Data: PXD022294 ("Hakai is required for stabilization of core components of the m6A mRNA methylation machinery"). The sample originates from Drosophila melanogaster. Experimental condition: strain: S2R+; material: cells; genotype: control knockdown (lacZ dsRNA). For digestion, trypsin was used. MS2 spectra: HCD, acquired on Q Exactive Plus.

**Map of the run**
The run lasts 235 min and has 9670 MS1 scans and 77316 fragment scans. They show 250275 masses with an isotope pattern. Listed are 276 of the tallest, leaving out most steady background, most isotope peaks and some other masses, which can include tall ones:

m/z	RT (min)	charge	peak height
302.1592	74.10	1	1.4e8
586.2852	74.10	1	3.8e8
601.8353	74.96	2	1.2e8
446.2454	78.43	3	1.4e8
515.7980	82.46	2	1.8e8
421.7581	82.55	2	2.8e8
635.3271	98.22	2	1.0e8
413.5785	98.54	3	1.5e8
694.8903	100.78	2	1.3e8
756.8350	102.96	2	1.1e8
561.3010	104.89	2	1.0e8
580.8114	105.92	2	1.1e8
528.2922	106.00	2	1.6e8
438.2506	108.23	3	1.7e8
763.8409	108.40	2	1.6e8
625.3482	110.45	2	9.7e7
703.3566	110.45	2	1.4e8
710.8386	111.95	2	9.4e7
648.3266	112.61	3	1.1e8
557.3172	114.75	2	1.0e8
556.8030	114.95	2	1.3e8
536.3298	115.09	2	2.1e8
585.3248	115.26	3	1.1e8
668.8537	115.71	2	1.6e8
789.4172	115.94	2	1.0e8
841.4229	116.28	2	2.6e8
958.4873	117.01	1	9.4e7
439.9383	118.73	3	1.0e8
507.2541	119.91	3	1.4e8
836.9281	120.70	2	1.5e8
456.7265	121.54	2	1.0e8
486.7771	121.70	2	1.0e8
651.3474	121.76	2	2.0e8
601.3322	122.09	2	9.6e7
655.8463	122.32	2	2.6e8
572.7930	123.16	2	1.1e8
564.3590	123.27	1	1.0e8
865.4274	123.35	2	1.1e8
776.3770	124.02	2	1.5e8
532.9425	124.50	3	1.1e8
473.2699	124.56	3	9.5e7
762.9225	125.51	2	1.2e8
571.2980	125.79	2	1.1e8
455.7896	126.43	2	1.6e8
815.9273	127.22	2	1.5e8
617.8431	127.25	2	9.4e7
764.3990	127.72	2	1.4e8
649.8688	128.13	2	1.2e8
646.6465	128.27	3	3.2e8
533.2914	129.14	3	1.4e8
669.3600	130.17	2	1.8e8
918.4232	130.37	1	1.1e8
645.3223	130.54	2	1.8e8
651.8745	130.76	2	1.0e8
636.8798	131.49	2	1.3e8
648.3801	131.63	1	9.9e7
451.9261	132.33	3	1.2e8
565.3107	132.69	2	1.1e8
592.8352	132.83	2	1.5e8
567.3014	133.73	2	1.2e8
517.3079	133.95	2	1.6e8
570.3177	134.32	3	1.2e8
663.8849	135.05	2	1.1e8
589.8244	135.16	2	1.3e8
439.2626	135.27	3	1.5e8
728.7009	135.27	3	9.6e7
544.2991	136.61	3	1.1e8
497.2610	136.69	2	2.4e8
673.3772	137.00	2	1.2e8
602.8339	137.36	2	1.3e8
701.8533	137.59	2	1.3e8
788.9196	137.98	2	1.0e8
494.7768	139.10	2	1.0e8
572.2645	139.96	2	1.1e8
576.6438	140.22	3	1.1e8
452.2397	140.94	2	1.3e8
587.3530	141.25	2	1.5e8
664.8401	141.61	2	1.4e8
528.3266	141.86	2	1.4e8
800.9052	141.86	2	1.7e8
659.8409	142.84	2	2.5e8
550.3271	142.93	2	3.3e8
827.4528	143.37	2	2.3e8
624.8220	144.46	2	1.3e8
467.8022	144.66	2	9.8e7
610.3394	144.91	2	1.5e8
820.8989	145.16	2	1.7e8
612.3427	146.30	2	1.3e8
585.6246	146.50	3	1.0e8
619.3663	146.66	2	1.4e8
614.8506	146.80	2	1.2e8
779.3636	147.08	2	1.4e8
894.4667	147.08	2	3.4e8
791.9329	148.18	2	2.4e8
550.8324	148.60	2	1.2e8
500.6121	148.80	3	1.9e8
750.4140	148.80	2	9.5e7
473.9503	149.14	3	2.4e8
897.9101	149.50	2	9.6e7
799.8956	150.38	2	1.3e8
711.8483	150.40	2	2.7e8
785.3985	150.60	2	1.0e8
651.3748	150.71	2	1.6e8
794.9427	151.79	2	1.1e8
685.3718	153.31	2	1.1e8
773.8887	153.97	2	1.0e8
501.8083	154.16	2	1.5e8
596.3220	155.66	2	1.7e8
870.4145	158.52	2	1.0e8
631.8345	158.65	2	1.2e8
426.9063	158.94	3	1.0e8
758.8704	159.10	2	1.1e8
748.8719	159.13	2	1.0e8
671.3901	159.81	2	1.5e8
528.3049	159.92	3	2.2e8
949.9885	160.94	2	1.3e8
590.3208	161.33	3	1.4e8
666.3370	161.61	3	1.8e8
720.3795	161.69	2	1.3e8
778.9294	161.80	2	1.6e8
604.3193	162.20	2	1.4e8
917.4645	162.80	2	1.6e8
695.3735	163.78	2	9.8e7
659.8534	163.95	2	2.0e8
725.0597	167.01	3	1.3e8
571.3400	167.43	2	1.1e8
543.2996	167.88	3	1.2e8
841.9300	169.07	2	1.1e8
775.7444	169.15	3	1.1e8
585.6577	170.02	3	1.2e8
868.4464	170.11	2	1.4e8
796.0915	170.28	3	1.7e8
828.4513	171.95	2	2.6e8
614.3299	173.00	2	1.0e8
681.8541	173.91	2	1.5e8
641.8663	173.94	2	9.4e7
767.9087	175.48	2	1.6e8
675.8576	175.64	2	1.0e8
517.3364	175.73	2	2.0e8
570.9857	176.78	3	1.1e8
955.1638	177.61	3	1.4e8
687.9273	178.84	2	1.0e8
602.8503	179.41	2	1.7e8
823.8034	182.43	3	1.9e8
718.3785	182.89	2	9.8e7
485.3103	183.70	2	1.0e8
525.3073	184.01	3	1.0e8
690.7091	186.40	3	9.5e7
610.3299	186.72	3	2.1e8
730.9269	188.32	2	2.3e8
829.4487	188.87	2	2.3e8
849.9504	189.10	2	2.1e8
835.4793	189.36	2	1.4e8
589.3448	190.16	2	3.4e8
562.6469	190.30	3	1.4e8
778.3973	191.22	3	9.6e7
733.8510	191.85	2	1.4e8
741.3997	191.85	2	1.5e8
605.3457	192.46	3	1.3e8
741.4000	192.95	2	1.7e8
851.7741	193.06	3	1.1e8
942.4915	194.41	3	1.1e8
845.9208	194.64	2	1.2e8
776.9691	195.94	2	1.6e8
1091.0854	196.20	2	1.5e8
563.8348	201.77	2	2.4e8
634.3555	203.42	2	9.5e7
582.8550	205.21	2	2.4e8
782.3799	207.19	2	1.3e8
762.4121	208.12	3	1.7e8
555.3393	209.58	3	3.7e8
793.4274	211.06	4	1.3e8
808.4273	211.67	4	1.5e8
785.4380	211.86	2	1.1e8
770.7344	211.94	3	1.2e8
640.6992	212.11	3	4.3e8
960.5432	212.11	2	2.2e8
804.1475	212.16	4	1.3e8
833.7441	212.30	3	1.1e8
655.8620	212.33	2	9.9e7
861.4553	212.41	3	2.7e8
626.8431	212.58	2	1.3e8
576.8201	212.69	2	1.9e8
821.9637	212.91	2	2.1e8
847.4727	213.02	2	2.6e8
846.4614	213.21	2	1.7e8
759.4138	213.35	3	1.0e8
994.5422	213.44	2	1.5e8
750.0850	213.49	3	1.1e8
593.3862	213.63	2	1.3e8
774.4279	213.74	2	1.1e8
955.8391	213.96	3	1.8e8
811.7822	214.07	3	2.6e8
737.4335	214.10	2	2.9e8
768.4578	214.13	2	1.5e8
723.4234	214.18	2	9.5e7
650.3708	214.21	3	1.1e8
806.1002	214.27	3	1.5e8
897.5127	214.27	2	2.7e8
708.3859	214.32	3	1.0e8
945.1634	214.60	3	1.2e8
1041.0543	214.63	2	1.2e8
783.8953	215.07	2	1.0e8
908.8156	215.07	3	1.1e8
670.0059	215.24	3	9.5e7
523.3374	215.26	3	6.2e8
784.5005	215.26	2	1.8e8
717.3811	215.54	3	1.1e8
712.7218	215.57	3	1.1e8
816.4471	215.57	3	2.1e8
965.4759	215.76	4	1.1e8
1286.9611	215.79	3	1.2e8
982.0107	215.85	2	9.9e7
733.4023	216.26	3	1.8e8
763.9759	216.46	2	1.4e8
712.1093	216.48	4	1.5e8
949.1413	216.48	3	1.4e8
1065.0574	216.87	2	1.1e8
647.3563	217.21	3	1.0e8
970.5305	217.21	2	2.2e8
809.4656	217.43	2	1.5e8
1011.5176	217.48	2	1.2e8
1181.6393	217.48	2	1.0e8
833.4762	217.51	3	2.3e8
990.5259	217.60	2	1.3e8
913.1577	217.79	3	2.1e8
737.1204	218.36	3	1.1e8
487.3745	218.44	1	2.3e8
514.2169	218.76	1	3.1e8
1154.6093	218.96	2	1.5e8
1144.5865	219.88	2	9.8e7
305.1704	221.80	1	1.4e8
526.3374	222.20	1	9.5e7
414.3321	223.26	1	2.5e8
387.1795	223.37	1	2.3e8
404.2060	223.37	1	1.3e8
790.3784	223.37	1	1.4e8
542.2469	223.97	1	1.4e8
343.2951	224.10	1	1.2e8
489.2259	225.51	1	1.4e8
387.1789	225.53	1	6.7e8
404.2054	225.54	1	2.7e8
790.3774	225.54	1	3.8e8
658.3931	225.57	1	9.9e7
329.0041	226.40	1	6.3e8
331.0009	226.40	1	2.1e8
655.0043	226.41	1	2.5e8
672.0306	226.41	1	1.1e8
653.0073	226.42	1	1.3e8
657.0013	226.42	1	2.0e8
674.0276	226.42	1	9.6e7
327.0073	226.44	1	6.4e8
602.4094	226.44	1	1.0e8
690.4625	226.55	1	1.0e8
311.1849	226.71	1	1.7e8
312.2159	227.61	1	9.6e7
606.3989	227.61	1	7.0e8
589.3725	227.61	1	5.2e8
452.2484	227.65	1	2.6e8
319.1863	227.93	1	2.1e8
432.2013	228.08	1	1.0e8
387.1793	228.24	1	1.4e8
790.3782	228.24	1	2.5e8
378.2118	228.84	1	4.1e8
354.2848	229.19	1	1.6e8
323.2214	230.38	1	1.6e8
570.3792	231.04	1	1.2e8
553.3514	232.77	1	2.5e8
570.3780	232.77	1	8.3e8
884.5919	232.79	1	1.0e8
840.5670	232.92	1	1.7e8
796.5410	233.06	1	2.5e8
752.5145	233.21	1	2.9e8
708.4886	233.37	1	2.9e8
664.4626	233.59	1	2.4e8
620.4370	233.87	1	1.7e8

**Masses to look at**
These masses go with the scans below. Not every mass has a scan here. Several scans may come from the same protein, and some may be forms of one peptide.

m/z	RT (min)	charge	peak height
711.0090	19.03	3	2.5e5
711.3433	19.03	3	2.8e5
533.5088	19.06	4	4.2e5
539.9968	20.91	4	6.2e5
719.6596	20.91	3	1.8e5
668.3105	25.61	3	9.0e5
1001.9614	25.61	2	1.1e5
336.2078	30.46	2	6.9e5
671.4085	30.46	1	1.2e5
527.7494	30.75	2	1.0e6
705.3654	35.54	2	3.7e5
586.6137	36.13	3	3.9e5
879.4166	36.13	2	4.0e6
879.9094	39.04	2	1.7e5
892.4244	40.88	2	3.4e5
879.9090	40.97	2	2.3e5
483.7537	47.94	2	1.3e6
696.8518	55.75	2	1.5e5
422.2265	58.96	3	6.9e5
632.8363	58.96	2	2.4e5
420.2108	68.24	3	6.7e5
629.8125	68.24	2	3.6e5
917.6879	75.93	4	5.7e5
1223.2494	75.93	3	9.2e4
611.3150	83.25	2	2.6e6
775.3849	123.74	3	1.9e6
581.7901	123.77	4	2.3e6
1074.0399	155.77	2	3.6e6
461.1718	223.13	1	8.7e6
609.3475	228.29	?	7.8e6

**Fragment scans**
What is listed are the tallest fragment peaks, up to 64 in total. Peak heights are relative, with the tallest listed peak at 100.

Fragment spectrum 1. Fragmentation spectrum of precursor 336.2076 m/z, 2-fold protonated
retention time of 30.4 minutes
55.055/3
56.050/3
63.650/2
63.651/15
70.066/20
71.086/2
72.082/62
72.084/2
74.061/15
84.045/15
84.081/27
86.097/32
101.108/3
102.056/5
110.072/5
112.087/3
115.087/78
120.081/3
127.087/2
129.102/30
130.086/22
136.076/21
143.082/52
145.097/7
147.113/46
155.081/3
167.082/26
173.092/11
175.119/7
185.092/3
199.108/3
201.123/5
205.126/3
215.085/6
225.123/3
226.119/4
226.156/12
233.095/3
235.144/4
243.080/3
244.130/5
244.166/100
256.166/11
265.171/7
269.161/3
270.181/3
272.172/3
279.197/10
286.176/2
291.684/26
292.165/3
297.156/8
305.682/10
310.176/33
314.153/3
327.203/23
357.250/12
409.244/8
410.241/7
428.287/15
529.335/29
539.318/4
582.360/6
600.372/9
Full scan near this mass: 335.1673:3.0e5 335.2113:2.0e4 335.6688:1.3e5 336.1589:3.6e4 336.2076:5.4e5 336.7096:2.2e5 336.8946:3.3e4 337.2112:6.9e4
Ion assignments:
- y1, 147.113
- y2, 244.166
- y3, 357.250
- y4, 428.287
- y5, 529.335
- y5 2+, 265.171
- y6, 600.372
- b2, 143.082
- b3, 244.130
- y1-H2O, 129.102
- y1-NH3, 130.086
- y2-H2O, 226.156
- y5-H2O 2+, 256.166
- y6-H2O, 582.360
- y6-H2O 2+, 291.684
- b3-H2O, 226.119
- b4-H2O, 297.156
- b5-H2O, 410.241
- a2, 115.087
- precursor-H2O 2+, 327.203
- int. AT-CO, 145.097
- int. AT-H2O, 155.081
- int. AT, 173.092
- int. TAI, 286.176
- imm(P), 70.066
- imm(T), 74.061
- imm(K-NH3), 84.081
- imm(L/I), 86.097
- imm(K), 101.108
Best match: AATAIPK (95%)

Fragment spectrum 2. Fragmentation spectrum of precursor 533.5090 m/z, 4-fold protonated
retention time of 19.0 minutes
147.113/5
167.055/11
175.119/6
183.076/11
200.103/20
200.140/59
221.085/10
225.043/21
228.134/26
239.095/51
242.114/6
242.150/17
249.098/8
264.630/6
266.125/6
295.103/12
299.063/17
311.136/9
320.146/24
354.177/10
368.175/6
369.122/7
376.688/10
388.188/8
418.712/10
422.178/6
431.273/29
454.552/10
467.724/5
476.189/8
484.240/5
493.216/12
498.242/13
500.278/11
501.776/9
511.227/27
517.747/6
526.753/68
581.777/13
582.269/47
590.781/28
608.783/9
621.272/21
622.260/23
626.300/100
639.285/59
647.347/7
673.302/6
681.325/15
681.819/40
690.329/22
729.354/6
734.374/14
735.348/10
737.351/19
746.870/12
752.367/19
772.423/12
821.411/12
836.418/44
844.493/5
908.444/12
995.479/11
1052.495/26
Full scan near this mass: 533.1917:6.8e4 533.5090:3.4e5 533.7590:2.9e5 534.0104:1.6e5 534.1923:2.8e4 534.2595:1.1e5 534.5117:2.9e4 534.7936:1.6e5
Ion assignments:
- y1, 147.113
- y3, 431.273
- y5, 647.347
- y6, 734.374
- y7, 821.411
- y8, 908.444
- y9, 995.479
- y9 2+, 498.242
- y10, 1052.495
- y10 2+, 526.753
- y11 2+, 590.781
- y12 2+, 626.300
- y13 2+, 690.329
- y14 2+, 746.870
- b2, 266.125
- b5, 511.227
- b6, 639.285
- b6 2+, 320.146
- b7, 752.367
- b7 2+, 376.688
- y10-H2O 2+, 517.747
- y11-H2O 2+, 581.777
- y11-NH3 2+, 582.269
- y13-H2O 2+, 681.325
- y13-NH3 2+, 681.819
- b2-NH3, 249.098
- b4-H2O, 422.178
- b5-H2O, 493.216
- b6-H2O, 621.272
- b6-NH3, 622.260
- b7-NH3, 735.348
- b7-NH3 2+, 368.175
- b9-NH3 2+, 467.724
- int. AQ, 200.103
- int. QL, 242.150
Best match: QHSSAQLQAQGSSSSTDQRK (99%)

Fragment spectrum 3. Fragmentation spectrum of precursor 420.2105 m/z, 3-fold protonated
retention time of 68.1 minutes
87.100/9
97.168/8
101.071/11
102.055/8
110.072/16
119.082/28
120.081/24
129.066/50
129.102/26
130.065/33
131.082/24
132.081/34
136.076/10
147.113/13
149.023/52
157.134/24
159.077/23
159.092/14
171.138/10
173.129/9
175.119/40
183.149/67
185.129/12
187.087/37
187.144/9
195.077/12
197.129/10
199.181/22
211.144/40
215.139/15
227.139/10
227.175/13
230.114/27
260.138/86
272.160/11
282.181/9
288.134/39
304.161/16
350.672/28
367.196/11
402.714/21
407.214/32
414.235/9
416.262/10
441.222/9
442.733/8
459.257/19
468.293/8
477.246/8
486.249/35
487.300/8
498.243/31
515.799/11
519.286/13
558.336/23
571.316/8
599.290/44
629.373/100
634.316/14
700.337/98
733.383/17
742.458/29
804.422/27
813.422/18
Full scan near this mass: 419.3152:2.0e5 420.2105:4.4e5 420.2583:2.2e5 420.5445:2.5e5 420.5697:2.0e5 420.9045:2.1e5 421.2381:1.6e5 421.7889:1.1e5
Ion assignments:
- y1, 175.119
- y2, 304.161
- y3, 441.222
- y4, 498.243
- y5, 599.290
- y6, 700.337
- y6 2+, 350.672
- y7, 813.422
- y7 2+, 407.214
- y8 2+, 442.733
- y9 2+, 486.249
- b2, 288.134
- y9-H2O 2+, 477.246
- a2, 260.138
- int. SAI, 272.160
- imm(E), 102.055
- imm(H), 110.072
- imm(W), 159.092
Best match: TWSAITTGHER (99%)

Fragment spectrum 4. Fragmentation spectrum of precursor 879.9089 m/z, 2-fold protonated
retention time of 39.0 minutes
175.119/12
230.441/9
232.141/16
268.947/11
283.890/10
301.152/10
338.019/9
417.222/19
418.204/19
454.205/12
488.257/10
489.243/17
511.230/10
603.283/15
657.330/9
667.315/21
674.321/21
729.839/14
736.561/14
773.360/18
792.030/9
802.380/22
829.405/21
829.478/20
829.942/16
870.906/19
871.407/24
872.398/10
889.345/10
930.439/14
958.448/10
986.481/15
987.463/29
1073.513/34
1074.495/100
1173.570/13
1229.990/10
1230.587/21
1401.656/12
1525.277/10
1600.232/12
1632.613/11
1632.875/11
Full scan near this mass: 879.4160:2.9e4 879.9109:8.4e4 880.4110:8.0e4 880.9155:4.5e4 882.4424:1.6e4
Ion assignments:
- y1, 175.119
- y2, 232.141
- y4, 417.222
- y5, 488.257
- y6, 603.283
- y7, 674.321
- y8, 802.380
- y10, 930.439
- y11, 987.463
- y12, 1074.495
- y13, 1173.570
- y14, 1230.587
- y17, 1401.656
- y18 2+, 729.839
- y19 2+, 773.360
- b4, 301.152
- b7-H2O, 454.205
- b8-H2O, 511.230
- b10-H2O, 667.315
- precursor-H2O 2+, 870.906
- precursor-NH3 2+, 871.407
Best match: GGVSGGGGGVSGGAQAN(deam)AGQGR (50%) / GGVSGGGGGVSGGAQANAGQ(deam)GR (45%)
Positional isomers that this scan does not fully resolve.

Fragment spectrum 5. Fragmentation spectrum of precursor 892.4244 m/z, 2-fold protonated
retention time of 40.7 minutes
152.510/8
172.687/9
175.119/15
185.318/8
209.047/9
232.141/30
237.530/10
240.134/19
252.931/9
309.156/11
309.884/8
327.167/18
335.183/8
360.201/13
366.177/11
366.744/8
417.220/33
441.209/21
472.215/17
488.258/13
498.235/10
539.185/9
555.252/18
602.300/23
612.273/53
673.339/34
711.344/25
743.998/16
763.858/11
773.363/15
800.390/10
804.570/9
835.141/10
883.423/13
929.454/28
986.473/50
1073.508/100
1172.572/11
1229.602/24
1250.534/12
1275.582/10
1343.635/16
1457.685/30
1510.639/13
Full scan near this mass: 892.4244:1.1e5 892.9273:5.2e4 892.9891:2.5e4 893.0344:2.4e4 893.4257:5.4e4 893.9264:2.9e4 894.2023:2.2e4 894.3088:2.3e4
Ion assignments:
- y1, 175.119
- y2, 232.141
- y3, 360.201
- y4, 417.220
- y5, 488.258
- y6, 602.300
- y7, 673.339
- y10, 929.454
- y11, 986.473
- y12, 1073.508
- y13, 1172.572
- y14, 1229.602
- y16, 1343.635
- y18, 1457.685
- b3, 240.134
- b4, 327.167
- b6, 441.209
- b7, 498.235
- b8, 555.252
- b9, 612.273
- b10, 711.344
- y19-H2O 2+, 763.858
- b4-H2O, 309.156
- b5-H2O, 366.177
- precursor-H2O 2+, 883.423
Best match: (+26)-GGVSGGGGGVSGGAQANAGQGR (90%)

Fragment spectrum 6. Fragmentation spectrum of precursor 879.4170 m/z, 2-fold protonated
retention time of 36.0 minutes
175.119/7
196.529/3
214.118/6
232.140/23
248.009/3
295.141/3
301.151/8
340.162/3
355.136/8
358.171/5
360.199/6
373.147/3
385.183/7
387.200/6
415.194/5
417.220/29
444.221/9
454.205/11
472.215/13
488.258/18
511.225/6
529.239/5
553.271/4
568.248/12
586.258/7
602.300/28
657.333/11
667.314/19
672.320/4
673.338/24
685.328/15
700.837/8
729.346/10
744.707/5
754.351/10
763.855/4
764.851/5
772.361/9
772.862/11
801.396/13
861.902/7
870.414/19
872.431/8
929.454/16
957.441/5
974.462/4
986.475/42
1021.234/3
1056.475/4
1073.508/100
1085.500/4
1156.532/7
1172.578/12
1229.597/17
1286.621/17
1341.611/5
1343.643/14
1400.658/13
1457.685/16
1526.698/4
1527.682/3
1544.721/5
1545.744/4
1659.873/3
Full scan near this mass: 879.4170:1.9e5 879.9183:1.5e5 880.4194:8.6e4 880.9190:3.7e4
Against scan 5, the neutral mass is about 26.01 Da lighter. Shared peaks include scan 5's y7, y10, y11, y12, y13, y14, y16 and y18. Shifted by that mass: scan 5's b3 to 214.118, b4 to 301.151, b6 to 415.194, b7 to 472.215, b8 to 529.239.
Ion assignments:
- y1, 175.119
- y2, 232.140
- y3, 360.199
- y4, 417.220
- y5, 488.258
- y6, 602.300
- y7, 673.338
- y8, 801.396
- y9, 872.431
- y10, 929.454
- y11, 986.475
- y12, 1073.508
- y13, 1172.578
- y14, 1229.597
- y15, 1286.621
- y16, 1343.643
- y16 2+, 672.320
- y17, 1400.658
- y17 2+, 700.837
- y18, 1457.685
- y18 2+, 729.346
- y19, 1544.721
- y19 2+, 772.862
- b3, 214.118
- b4, 301.151
- b5, 358.171
- b6, 415.194
- b7, 472.215
- b8, 529.239
- b9, 586.258
- b10, 685.328
- b11, 772.361
- b14, 957.441
- b15, 1085.500
- b16, 1156.532
- b18, 1341.611
- b20, 1526.698
- y12-NH3, 1056.475
- y19-NH3, 1527.682
- y19-H2O 2+, 763.855
- b5-H2O, 340.162
- b7-H2O, 454.205
- b8-H2O, 511.225
- b9-H2O, 568.248
- b10-H2O, 667.314
- b11-H2O, 754.351
- a6, 387.200
- a7, 444.221
- a10, 657.333
- precursor-H2O 2+, 870.414
- int. AQAN, 385.183
Best match: GGVSGGGGGVSGGAQANAGQGR (99%)

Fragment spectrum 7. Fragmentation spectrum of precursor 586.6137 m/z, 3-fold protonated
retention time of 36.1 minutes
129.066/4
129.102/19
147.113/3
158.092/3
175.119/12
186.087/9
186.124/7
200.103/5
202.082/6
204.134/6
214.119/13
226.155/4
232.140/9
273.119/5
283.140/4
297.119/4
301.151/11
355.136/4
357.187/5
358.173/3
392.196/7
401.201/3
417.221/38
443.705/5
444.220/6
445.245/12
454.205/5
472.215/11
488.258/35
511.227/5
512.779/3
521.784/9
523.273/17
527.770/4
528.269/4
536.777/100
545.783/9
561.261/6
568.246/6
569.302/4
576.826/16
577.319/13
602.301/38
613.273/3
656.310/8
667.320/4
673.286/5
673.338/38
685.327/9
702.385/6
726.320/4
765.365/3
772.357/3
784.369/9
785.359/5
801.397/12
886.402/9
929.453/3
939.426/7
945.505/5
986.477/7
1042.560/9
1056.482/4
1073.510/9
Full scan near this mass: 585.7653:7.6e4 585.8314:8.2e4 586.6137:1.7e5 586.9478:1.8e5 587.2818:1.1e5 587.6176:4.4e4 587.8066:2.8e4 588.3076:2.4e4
The same neutral mass as scan 6, in a different charge state and at about the same time. Recurring here: scan 6's y4, y5, y6, y7, y8, y10, y11 and y12.
Ion assignments:
- y1, 175.119
- y2, 232.140
- y4, 417.221
- y5, 488.258
- y6, 602.301
- y7, 673.338
- y8, 801.397
- y8 2+, 401.201
- y10, 929.453
- y11, 986.477
- y12, 1073.510
- b3, 214.119
- b4, 301.151
- b5, 358.173
- b7, 472.215
- b10, 685.327
- b11, 772.357
- b13, 886.402
- y1-NH3, 158.092
- y7-NH3, 656.310
- y8-NH3, 784.369
- y12-NH3, 1056.482
- b4-H2O, 283.140
- b7-H2O, 454.205
- b8-H2O, 511.227
- b9-H2O, 568.246
- b10-H2O, 667.320
- b14-H2O, 939.426
- a3, 186.124
- a7, 444.220
- int. GA, 129.066
- int. AN, 186.087
- int. AQ, 200.103
- int. SGG, 202.082
- int. SGGA, 273.119
Best match: GGVSGGGGGVSGGAQANAGQGR (99%)

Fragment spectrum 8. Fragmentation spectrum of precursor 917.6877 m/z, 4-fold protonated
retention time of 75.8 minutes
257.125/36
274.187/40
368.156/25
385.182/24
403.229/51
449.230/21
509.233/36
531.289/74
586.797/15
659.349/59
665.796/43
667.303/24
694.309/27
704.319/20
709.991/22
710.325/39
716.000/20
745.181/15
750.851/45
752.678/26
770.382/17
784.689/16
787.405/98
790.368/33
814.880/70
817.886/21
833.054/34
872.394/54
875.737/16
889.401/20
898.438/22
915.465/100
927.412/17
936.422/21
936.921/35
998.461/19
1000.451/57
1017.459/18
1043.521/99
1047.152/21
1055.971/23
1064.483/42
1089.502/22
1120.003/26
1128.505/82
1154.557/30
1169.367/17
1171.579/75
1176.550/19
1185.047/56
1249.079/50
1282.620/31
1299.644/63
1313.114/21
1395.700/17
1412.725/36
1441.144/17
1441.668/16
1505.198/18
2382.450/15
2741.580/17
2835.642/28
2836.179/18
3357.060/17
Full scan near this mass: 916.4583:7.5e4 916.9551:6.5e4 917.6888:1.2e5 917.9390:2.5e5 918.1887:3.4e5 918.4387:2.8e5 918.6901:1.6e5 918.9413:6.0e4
Ion assignments:
- y2, 274.187
- y3, 403.229
- y4, 531.289
- y5, 659.349
- y6, 787.405
- y7, 915.465
- y8, 1043.521
- y9, 1171.579
- y10, 1299.644
- y11, 1412.725
- b8, 889.401
- b9, 1017.459
- b9 2+, 509.233
- b12 2+, 665.796
- b13 2+, 694.309
- b14 2+, 750.851
- b15 2+, 814.880
- b16 2+, 872.394
- b17 2+, 936.422
- b18 2+, 1000.451
- b18 3+, 667.303
- b19 2+, 1064.483
- b19 3+, 709.991
- b20 2+, 1128.505
- b20 3+, 752.678
- b21 2+, 1185.047
- b21 3+, 790.368
- b22 2+, 1249.079
- b22 3+, 833.054
- b23 2+, 1313.114
- b23 3+, 875.737
- b26 2+, 1505.198
- y6-NH3, 770.382
- y7-NH3, 898.438
- y7-H2O 2+, 449.230
- y9-NH3, 1154.557
- y10-NH3, 1282.620
- y11-NH3, 1395.700
- b17-H2O 2+, 927.412
- b19-NH3 2+, 1055.971
- b20-NH3 2+, 1120.003
- b21-NH3 2+, 1176.550
- int. QQ, 257.125
- int. QQQ, 385.182
- b19 3+ isotope, 710.325
- b17 2+ isotope, 936.921
Best match: GKESTDRDQPSEGIQDQQQQLQQQQQQQEVR (99%)

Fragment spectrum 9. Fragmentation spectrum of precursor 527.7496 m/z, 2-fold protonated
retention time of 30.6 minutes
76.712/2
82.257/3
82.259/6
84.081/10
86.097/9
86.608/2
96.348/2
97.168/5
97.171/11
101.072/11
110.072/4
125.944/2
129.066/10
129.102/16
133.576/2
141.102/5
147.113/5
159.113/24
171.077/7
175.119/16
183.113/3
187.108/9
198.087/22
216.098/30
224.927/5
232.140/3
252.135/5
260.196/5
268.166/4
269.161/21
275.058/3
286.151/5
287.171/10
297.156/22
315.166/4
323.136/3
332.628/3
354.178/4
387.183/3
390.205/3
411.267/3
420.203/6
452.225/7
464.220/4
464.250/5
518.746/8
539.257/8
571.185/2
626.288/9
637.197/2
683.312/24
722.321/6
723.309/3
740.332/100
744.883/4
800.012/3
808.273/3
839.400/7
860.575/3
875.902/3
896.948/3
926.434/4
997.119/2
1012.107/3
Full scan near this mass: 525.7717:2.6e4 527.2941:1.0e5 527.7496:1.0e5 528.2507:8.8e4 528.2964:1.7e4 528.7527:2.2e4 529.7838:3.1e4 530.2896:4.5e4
Ion assignments:
- y1, 175.119
- y2, 232.140
- y4, 452.225
- y5, 539.257
- y6, 626.288
- y7, 683.312
- y8, 740.332
- y9, 839.400
- y9 2+, 420.203
- y10, 926.434
- b2, 129.066
- b3, 216.098
- b4, 315.166
- y8-H2O, 722.321
- y8-NH3, 723.309
- b3-H2O, 198.087
- b4-H2O, 297.156
- b5-H2O, 354.178
- a2, 101.072
- a4, 287.171
- precursor-H2O 2+, 518.746
- int. SV-CO, 159.113
- int. SV, 187.108
Best match: GASVGGSSGYGR (99%)

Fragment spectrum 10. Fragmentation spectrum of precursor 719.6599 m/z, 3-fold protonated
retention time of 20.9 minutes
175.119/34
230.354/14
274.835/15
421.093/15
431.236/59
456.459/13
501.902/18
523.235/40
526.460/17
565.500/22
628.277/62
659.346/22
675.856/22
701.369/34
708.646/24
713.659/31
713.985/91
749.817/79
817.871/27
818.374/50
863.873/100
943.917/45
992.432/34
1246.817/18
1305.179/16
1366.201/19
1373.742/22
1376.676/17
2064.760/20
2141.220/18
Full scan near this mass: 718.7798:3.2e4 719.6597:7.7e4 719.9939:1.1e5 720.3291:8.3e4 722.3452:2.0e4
Ion assignments:
- y1, 175.119
- y3, 431.236
- y5, 659.346
- y14 2+, 817.871
- y16 2+, 943.917
- b4, 523.235
- b11 2+, 628.277
- b13 2+, 749.817
- b15 2+, 863.873
- precursor-H2O 3+, 713.659
- precursor-NH3 3+, 713.985
- y14 2+ isotope, 818.374
Best match: NRHDSSSAREDQDLDQQR (90%)

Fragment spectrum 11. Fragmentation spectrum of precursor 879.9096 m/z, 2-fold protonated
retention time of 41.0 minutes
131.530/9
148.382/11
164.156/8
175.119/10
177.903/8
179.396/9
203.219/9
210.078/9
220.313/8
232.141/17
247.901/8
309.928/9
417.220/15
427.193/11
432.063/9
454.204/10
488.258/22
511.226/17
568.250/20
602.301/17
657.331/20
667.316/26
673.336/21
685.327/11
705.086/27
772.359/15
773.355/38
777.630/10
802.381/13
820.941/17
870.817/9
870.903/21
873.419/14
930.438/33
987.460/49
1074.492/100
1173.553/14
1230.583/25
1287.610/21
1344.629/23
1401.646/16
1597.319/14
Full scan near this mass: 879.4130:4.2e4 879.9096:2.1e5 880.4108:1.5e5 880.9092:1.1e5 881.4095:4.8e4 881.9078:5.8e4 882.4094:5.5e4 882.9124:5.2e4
Against scan 6, this peptide measures about 0.99 Da heavier. Recurring here: that scan's b10, b11, y1, y2, y4, y5, y6 and y7. Moved by the same mass: scan 6's y8 to 802.381, y9 to 873.419, y10 to 930.438, y11 to 987.460, y12 to 1074.492.
Ion assignments:
- y1, 175.119
- y2, 232.141
- y4, 417.220
- y5, 488.258
- y6, 602.301
- y7, 673.336
- y8, 802.381
- y9, 873.419
- y10, 930.438
- y11, 987.460
- y12, 1074.492
- y13, 1173.553
- y14, 1230.583
- y15, 1287.610
- y16, 1344.629
- y17, 1401.646
- y19 2+, 773.355
- b10, 685.327
- b11, 772.359
- b7-H2O, 454.204
- b8-H2O, 511.226
- b9-H2O, 568.250
- b10-H2O, 667.316
- a10, 657.331
- precursor-H2O 2+, 870.903
Best match: GGVSGGGGGVSGGAQ(deam)ANAGQGR (99%)

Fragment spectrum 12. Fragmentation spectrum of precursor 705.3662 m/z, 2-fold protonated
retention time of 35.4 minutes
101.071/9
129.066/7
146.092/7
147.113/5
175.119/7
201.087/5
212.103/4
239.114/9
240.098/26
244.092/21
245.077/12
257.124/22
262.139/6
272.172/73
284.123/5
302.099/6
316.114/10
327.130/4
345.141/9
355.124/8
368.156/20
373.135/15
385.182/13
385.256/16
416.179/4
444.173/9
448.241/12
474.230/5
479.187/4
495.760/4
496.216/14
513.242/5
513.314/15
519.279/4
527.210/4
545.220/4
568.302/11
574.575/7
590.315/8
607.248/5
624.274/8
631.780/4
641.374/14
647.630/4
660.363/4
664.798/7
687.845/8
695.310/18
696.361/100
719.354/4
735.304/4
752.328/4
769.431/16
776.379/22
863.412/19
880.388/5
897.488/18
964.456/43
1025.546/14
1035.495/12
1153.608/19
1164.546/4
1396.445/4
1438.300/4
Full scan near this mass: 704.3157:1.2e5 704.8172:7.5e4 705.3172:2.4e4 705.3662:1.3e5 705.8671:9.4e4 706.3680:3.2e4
Ion assignments:
- y1, 175.119
- y2, 272.172
- y3, 385.256
- y4, 513.314
- y5, 641.374
- y6, 769.431
- y7, 897.488
- y8, 1025.546
- y9, 1153.608
- b2, 257.124
- b3, 385.182
- b4, 513.242
- b2-H2O, 239.114
- b2-NH3, 240.098
- b3-NH3, 368.156
- b4-NH3, 496.216
- b5-NH3, 624.274
- b6-NH3, 752.328
- b7-NH3, 880.388
- a1, 101.071
- precursor-H2O 2+, 696.361
Best match: QQQQQQQQLPR (99%)
Probable second peptide in the scan: AGDEATSGEAASVDK, charge 2, m/z 704.32; its peaks: b2 129.066, y1 147.113, b3 244.092, y2 262.139, b4 373.135, b5 444.173, y4 448.241, y5 519.279, b6 545.220, y6 590.315, y7 719.354, y8 776.379, y9 863.412, y10 964.456, y11 1035.495

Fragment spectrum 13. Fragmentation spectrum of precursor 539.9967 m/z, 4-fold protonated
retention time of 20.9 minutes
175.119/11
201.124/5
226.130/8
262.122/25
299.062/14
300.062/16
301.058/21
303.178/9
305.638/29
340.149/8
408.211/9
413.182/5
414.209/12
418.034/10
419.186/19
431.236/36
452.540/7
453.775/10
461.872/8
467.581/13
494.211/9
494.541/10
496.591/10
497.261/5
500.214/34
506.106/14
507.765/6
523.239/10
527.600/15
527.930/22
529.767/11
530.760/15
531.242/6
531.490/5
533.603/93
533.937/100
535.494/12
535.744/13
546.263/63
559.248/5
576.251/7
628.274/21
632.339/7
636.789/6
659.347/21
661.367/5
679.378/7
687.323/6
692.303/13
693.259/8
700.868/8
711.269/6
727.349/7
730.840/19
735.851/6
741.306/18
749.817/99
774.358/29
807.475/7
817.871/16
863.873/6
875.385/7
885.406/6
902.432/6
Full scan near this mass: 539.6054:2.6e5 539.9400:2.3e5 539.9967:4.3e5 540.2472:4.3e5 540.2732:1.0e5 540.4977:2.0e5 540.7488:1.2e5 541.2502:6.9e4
The same neutral mass as scan 10, at another charge and at about the same time. Shared peaks include that scan's b4, b11 2+, b13 2+, b15 2+, y1, y3, y5 and y14 2+.
Ion assignments:
- y1, 175.119
- y2, 303.178
- y3, 431.236
- y4, 546.263
- y5, 659.347
- y7, 902.432
- y11 2+, 687.323
- y12 2+, 730.840
- y13 2+, 774.358
- y14 2+, 817.871
- y15 2+, 875.385
- b3, 408.211
- b4, 523.239
- b4 2+, 262.122
- b5 2+, 305.638
- b11 2+, 628.274
- b11 3+, 419.186
- b12 2+, 692.303
- b12 3+, 461.872
- b13 2+, 749.817
- b13 3+, 500.214
- b15 2+, 863.873
- b15 3+, 576.251
- y3-NH3, 414.209
- y7-NH3, 885.406
- b6-H2O 2+, 340.149
- b13-NH3 2+, 741.306
- precursor-H2O 4+, 535.494
- precursor-NH3 4+, 535.744
Best match: NRHDSSSAREDQDLDQQR (99%)

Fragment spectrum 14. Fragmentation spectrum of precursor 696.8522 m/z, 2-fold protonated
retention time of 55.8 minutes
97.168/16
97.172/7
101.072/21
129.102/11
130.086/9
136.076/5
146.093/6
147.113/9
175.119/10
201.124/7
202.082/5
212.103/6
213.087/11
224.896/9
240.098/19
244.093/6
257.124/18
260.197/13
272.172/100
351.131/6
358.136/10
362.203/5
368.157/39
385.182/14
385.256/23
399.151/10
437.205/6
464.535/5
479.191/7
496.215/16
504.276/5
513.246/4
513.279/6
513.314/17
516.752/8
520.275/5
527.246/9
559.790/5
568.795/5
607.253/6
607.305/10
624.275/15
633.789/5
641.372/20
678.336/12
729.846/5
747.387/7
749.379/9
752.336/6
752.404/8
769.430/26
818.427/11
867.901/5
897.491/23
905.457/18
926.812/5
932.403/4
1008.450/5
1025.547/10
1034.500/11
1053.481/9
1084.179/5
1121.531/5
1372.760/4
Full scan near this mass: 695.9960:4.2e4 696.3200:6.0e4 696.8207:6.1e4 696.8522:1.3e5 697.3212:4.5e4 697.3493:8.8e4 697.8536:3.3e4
Compared with scan 12, the neutral mass is about 17.03 Da lighter. The peaks in common include scan 12's y1, y2, y3, y4, y5, y6, y7 and y8. Shifted by that mass: scan 12's b2 to 240.098, b3 to 368.157, b4 to 496.215.
Ion assignments:
- y1, 175.119
- y2, 272.172
- y3, 385.256
- y4, 513.314
- y5, 641.372
- y6, 769.430
- y7, 897.491
- y8, 1025.547
- y8 2+, 513.279
- b2, 240.098
- b3, 368.157
- b4, 496.215
- b5, 624.275
- b6, 752.336
- b8, 1008.450
- b9, 1121.531
- y6-NH3, 752.404
- y9-NH3 2+, 568.795
- b3-NH3, 351.131
- b4-NH3, 479.191
- b5-NH3, 607.253
- a2, 212.103
- int. QQ, 257.124
- int. QQQ, 385.182
- imm(Q), 101.072
Best match: (pyro)-QQQQQQQQLPR (99%)
Probable second peptide in the scan: KLHEEDSVDPDAAASAGSASK, charge 3, m/z 695.66; its peaks: y1 147.113, y6 520.275, y7 607.305, y9 749.379, b9 1053.481

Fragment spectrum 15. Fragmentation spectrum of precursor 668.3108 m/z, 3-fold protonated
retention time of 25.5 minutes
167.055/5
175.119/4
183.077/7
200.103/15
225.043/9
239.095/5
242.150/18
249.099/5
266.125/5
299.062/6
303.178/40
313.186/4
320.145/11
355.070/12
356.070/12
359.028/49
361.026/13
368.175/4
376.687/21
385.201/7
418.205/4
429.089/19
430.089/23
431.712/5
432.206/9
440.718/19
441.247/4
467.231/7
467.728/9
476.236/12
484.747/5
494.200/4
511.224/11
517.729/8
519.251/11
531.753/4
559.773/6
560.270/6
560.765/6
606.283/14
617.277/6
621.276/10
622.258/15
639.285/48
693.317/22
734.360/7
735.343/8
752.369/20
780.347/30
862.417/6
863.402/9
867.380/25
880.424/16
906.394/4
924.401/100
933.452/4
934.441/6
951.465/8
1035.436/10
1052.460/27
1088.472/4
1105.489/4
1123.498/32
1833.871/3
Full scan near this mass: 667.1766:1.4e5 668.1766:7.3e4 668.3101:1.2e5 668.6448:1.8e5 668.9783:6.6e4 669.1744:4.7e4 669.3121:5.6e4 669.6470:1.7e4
Relative to scan 2, this peptide measures about 128.10 Da lighter. The peaks in common include scan 2's b2, b5, b6, b6 2+, b7 and b7 2+. Moved by the same mass: that scan's y3 to 303.178 (y2 here), y5 to 519.251 (y4 here), y6 to 606.283 (y5 here), y7 to 693.317 (y6 here), y8 to 780.347 (y7 here).
Ion assignments:
- y1, 175.119
- y2, 303.178
- y3, 418.205
- y4, 519.251
- y5, 606.283
- y6, 693.317
- y7, 780.347
- y8, 867.380
- y9, 924.401
- y10, 1052.460
- y11, 1123.498
- b2, 266.125
- b5, 511.224
- b6, 639.285
- b6 2+, 320.145
- b7, 752.369
- b7 2+, 376.687
- b8, 880.424
- b8 2+, 440.718
- b9, 951.465
- b9 2+, 476.236
- y9-H2O, 906.394
- y10-NH3, 1035.436
- y10-H2O 2+, 517.729
- y11-H2O, 1105.489
- y12-H2O 2+, 617.277
- b2-NH3, 249.099
- b5-NH3, 494.200
- b6-H2O, 621.276
- b6-NH3, 622.258
- b7-H2O, 734.360
- b7-NH3, 735.343
- b7-NH3 2+, 368.175
- b8-H2O, 862.417
- b8-NH3, 863.402
- b8-H2O 2+, 431.712
- b8-NH3 2+, 432.206
- b9-H2O, 933.452
- b9-NH3, 934.441
- b9-H2O 2+, 467.231
- b10-NH3 2+, 531.753
- b11-H2O 2+, 559.773
- int. AQ, 200.103
- int. QL, 242.150
- int. AQL, 313.186
- int. AQLQ, 441.247
- b11-H2O 2+ isotope, 560.270
Best match: QHSSAQLQAQGSSSSTDQR (99%)

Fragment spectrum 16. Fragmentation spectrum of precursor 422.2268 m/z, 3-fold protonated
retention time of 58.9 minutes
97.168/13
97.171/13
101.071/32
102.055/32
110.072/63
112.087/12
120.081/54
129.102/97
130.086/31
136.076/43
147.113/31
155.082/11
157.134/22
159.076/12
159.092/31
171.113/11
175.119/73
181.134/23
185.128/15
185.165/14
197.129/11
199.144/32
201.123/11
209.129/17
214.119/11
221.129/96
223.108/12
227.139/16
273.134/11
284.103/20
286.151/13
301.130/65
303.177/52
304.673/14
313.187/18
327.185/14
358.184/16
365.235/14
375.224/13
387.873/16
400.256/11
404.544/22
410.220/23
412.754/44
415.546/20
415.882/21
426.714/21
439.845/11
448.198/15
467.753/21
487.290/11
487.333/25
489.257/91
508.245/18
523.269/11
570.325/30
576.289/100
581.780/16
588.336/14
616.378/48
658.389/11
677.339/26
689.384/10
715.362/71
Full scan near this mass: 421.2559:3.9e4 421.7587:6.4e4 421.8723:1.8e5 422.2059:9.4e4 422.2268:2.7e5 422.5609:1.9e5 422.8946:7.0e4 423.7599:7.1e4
Ion assignments:
- y1, 175.119
- y2, 303.177
- y3, 489.257
- y4, 576.289
- y5, 677.339
- b4, 400.256
- b5, 487.290
- b6, 588.336
- b7, 689.384
- y2-NH3, 286.151
- b6-H2O, 570.325
- imm(Q), 101.071
- imm(R-NH3), 112.087
- imm(W), 159.092
Best match: KLSASTTSWQR (99%)

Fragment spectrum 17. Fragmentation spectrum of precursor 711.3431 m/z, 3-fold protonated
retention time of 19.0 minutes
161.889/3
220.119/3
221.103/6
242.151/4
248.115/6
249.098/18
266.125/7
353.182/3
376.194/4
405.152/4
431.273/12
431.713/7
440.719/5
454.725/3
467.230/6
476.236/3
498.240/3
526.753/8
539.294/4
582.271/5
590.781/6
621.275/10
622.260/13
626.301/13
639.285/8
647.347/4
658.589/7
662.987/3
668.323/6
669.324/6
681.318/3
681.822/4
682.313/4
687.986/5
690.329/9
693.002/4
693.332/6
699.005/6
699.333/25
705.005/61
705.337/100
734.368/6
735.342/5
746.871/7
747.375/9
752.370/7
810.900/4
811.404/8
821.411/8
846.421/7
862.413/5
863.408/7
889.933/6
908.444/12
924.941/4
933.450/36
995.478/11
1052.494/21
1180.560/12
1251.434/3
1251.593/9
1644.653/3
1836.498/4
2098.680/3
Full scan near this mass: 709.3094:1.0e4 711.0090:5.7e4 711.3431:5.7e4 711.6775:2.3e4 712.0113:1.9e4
Ion assignments:
- y3, 431.273
- y5, 647.347
- y7, 821.411
- y8, 908.444
- y8 2+, 454.725
- y9, 995.478
- y9 2+, 498.240
- y10, 1052.494
- y10 2+, 526.753
- y11, 1180.560
- y11 2+, 590.781
- y12, 1251.593
- y12 2+, 626.301
- y13 2+, 690.329
- y14 2+, 746.871
- y15 2+, 810.900
- y16 2+, 846.421
- y17 2+, 889.933
- y18 2+, 933.450
- y19 3+, 668.323
- b2, 266.125
- b6, 639.285
- b7, 752.370
- b8 2+, 440.719
- b9 2+, 476.236
- y11-NH3 2+, 582.271
- y13-H2O 2+, 681.318
- y13-NH3 2+, 681.822
- y18-NH3 2+, 924.941
- b2-H2O, 248.115
- b2-NH3, 249.098
- b6-H2O, 621.275
- b6-NH3, 622.260
- b7-NH3, 735.342
- b8-H2O, 862.413
- b8-NH3, 863.408
- b8-H2O 2+, 431.713
- b9-H2O 2+, 467.230
- precursor-H2O 3+, 705.005
- precursor-NH3 3+, 705.337
- int. QL, 242.151
- y14 2+ isotope, 747.375
- y15 2+ isotope, 811.404
Best match: QHSSAQLQAQGSSSSTDQRK at M+1 (99%)

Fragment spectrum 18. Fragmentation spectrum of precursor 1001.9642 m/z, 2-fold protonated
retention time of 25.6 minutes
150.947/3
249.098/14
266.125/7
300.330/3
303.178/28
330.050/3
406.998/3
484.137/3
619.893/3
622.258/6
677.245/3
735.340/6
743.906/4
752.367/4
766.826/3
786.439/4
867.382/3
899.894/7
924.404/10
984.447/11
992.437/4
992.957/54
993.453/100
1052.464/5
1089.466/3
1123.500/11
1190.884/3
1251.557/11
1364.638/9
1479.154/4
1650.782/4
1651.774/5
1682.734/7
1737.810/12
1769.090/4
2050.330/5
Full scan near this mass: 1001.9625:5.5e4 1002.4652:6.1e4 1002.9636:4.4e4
The same neutral mass as scan 15, at another charge and at about the same time. Recurring here: scan 15's b2, b7, y2, y8, y9, y10 and y11.
Ion assignments:
- y2, 303.178
- y8, 867.382
- y9, 924.404
- y10, 1052.464
- y11, 1123.500
- y12, 1251.557
- y13, 1364.638
- y16, 1650.782
- y17, 1737.810
- b2, 266.125
- b7, 752.367
- b2-NH3, 249.098
- b6-NH3, 622.258
- b7-NH3, 735.340
- b17-H2O, 1682.734
- precursor-H2O 2+, 992.957
- precursor-NH3 2+, 993.453
- y16 isotope, 1651.774
Best match: QHSSAQLQAQGSSSSTDQR (99%)

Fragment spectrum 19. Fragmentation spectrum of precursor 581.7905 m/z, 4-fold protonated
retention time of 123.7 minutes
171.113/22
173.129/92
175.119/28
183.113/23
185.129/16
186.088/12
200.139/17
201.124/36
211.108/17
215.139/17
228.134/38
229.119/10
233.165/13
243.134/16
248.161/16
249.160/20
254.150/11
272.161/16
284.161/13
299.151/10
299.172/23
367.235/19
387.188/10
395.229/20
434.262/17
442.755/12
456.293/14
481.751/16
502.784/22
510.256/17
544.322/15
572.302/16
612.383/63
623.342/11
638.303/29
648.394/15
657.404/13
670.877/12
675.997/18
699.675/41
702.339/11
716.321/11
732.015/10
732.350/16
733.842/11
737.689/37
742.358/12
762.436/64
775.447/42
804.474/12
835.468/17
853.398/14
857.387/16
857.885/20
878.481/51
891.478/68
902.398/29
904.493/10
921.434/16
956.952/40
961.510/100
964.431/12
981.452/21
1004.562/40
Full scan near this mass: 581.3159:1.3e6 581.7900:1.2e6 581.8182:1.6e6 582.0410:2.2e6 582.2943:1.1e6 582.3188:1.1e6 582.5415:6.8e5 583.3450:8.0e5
Ion assignments:
- y2, 248.161
- y3, 395.229
- y4, 510.256
- y5, 623.342
- y7, 853.398
- y8, 981.452
- y12 2+, 742.358
- y14 2+, 857.387
- y15 2+, 921.434
- y16 2+, 956.952
- y16 3+, 638.303
- y17 3+, 675.997
- y18 3+, 699.675
- y19 3+, 737.689
- b2, 228.134
- b3, 299.172
- y8-NH3, 964.431
- y12-NH3 2+, 733.842
- b2-NH3, 211.108
- a2, 200.139
- y14 2+ isotope, 857.885
Best match: LNAIAKDDSWTKQDDIDFTK (99%)
Probable second peptide in the scan: SIGEYPLLNR, charge 2, m/z 581.31; its peaks: y1 175.119, b2 201.124, b4 387.188, y5 612.383, y6 775.447, y7 904.493, y8 961.510

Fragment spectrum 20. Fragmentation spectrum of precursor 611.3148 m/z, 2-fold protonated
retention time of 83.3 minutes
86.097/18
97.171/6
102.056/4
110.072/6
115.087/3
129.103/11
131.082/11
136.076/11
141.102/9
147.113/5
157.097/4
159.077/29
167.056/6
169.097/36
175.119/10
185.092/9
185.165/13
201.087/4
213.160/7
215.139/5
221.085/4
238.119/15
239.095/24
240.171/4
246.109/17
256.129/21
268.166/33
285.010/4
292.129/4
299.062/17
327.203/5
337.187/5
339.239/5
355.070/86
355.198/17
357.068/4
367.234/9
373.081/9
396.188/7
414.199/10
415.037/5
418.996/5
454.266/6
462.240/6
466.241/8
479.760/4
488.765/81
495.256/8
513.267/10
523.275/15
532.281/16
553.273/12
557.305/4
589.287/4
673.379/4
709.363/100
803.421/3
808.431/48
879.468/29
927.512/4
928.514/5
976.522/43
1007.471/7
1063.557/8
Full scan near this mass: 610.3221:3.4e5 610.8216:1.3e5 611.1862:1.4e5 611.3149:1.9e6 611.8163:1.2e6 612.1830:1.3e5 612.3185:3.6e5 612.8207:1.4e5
Ion assignments:
- y1, 175.119
- y4, 466.241
- y5, 553.273
- y7, 709.363
- y8, 808.431
- y9, 879.468
- y10, 976.522
- y10 2+, 488.765
- y11, 1063.557
- y11 2+, 532.281
- b2, 159.077
- b3, 246.109
- b5, 414.199
- b6, 513.267
- y10-H2O 2+, 479.760
- y11-H2O 2+, 523.275
- b5-H2O, 396.188
- b6-H2O, 495.256
- a2, 131.082
- int. VG-CO, 129.103
- int. PA-CO, 141.102
- int. VG, 157.097
- int. PA, 169.097
- int. SP, 185.092
- int. ASP-H2O, 238.119
- int. ASP, 256.129
- int. PAV, 268.166
- int. GSF, 292.129
- int. AVVG, 327.203
- int. SPAV, 355.198
- int. PAVV, 367.234
Best match: SASPAVVGSGSFR (99%)

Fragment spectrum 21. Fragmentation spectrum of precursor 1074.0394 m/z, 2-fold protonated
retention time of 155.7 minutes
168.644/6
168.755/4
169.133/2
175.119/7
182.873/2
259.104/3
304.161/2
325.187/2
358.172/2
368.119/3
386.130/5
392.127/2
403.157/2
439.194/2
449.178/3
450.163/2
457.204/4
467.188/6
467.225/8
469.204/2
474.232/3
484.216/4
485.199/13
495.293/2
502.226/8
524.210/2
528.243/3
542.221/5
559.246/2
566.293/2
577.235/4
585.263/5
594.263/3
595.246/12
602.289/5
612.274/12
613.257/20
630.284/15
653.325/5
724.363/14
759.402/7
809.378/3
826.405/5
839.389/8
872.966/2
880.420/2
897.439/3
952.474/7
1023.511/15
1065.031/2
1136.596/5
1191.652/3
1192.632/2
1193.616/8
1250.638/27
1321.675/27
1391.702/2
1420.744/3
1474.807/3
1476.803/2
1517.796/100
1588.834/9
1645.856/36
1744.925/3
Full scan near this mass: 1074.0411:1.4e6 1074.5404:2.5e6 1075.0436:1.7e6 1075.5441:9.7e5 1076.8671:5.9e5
Ion assignments:
- y1, 175.119
- y2, 304.161
- y3, 467.225
- y4, 566.293
- y5, 653.325
- y6, 724.363
- y7, 839.389
- y8, 952.474
- y9, 1023.511
- y10, 1136.596
- y11, 1193.616
- y12, 1250.638
- y13, 1321.675
- y14, 1420.744
- y15, 1517.796
- y15 2+, 759.402
- y16, 1588.834
- y17, 1645.856
- y18, 1744.925
- y18 2+, 872.966
- b5, 403.157
- b6, 502.226
- b7, 559.246
- b8, 630.284
- b10, 826.405
- b11, 897.439
- b5-NH3, 386.130
- b6-H2O, 484.216
- b6-NH3, 485.199
- b7-NH3, 542.221
- b8-H2O, 612.274
- b8-NH3, 613.257
- b10-NH3, 809.378
- b11-NH3, 880.420
- a6, 474.232
- a8, 602.289
- precursor-H2O 2+, 1065.031
- int. SGN, 259.104
- int. VGAP, 325.187
- int. SGNV, 358.172
- int. PVAGGI, 495.293
Best match: GSSGNVGAPVAGGIALDASVYER (99%)

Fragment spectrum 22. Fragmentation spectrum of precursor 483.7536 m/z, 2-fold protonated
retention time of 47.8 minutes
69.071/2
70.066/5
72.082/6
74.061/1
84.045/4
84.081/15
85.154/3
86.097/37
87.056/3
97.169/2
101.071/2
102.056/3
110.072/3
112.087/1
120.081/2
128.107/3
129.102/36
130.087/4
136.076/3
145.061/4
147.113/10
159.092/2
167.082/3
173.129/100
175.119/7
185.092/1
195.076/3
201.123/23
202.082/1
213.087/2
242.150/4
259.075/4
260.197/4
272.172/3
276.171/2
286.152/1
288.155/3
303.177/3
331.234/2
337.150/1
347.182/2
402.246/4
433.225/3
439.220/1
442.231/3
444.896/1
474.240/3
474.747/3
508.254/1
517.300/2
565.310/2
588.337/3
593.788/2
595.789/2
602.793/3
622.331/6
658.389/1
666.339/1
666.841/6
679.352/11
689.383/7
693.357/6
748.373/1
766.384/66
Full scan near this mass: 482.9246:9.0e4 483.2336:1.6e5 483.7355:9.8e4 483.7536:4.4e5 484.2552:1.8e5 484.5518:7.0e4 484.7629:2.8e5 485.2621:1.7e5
Ion assignments:
- y1, 175.119
- y2, 303.177
- y3, 402.246
- y4, 565.310
- y5, 622.331
- y6, 679.352
- y7, 766.384
- b2, 201.123
- b3, 288.155
- y2-NH3, 286.152
- y7-H2O, 748.373
- a2, 173.129
- precursor-H2O 2+, 474.747
- int. SG, 145.061
- int. SGG, 202.082
- imm(V), 72.082
- imm(Q-NH3), 84.045
- imm(L/I), 86.097
- imm(Q), 101.071
- imm(R-NH3), 112.087
- imm(Y), 136.076
Best match: SISGGYVQR (99%)

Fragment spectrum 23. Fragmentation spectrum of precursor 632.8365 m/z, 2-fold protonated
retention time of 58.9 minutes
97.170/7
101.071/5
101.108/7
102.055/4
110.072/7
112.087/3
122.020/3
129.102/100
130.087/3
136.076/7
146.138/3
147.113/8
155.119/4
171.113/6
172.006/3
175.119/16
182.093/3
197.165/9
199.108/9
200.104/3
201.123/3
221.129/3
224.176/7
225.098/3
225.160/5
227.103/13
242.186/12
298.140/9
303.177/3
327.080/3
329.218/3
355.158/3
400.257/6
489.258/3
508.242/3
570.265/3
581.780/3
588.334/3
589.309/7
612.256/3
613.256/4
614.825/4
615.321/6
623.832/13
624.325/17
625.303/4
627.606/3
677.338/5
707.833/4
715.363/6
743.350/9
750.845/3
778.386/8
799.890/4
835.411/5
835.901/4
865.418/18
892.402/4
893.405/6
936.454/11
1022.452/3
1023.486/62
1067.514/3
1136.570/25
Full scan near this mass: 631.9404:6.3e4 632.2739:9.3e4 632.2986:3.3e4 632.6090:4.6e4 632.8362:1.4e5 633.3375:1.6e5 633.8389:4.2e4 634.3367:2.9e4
Same neutral mass as scan 16, at another charge and at about the same time. Shared peaks include that scan's b4, b6, y1, y2, y3 and y5.
Ion assignments:
- y1, 175.119
- y2, 303.177
- y3, 489.258
- y5, 677.338
- y6, 778.386
- y7, 865.418
- y8, 936.454
- y9, 1023.486
- y10, 1136.570
- b2, 242.186
- b3, 329.218
- b4, 400.257
- b6, 588.334
- b2-H2O, 224.176
- b2-NH3, 225.160
- a1, 101.108
- precursor-H2O 2+, 623.832
- precursor-NH3 2+, 624.325
- int. LS, 201.123
- imm(Q), 101.071
- imm(R-NH3), 112.087
Best match: KLSASTTSWQR (99%)

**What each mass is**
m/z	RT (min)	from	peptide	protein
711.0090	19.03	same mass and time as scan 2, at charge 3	QHSSAQLQAQGSSSSTDQRK	nocte
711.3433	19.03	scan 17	QHSSAQLQAQGSSSSTDQRK at M+1	nocte
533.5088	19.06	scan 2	QHSSAQLQAQGSSSSTDQRK	nocte
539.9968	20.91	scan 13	NRHDSSSAREDQDLDQQR	nocte
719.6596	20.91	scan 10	NRHDSSSAREDQDLDQQR	nocte
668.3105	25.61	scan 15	QHSSAQLQAQGSSSSTDQR	nocte
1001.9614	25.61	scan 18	QHSSAQLQAQGSSSSTDQR	nocte
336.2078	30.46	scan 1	AATAIPK	nocte
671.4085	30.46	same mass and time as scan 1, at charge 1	AATAIPK	nocte
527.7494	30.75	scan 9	GASVGGSSGYGR	nocte
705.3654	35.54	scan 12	QQQQQQQQLPR	nocte
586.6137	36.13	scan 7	GGVSGGGGGVSGGAQANAGQGR	nocte
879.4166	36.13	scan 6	GGVSGGGGGVSGGAQANAGQGR	nocte
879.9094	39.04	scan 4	GGVSGGGGGVSGGAQAN(deam)AGQGR (site uncertain)	nocte
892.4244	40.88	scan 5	(+26)-GGVSGGGGGVSGGAQANAGQGR	nocte
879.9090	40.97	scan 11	GGVSGGGGGVSGGAQ(deam)ANAGQGR	nocte
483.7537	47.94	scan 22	SISGGYVQR	nocte
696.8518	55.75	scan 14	(pyro)-QQQQQQQQLPR	nocte
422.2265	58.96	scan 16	KLSASTTSWQR	nocte
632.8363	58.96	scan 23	KLSASTTSWQR	nocte
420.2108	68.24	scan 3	TWSAITTGHER	nocte
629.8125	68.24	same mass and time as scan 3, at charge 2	TWSAITTGHER	nocte
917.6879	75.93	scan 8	GKESTDRDQPSEGIQDQQQQLQQQQQQQEVR	nocte
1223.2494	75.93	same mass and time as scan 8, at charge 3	GKESTDRDQPSEGIQDQQQQLQQQQQQQEVR	nocte
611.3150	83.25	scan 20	SASPAVVGSGSFR	nocte
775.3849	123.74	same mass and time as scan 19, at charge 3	LNAIAKDDSWTKQDDIDFTK	nocte
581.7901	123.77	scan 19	LNAIAKDDSWTKQDDIDFTK	nocte
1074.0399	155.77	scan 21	GSSGNVGAPVAGGIALDASVYER	nocte
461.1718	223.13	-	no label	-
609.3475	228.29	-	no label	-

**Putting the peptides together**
- Scans 1, 2, 3, 4, 5, 6, 7, 8, 9, 10, 11, 12, 13, 14, 15, 16, 17, 18, 19, 20, 21, 22 and 23: 14 peptides of LP18708p (nocte, Q9W2U7). These scans cover residues 231-241, 475-494, 558-577, 597-657, 664-686, 826-836 and 857-917 of its 2309 residues.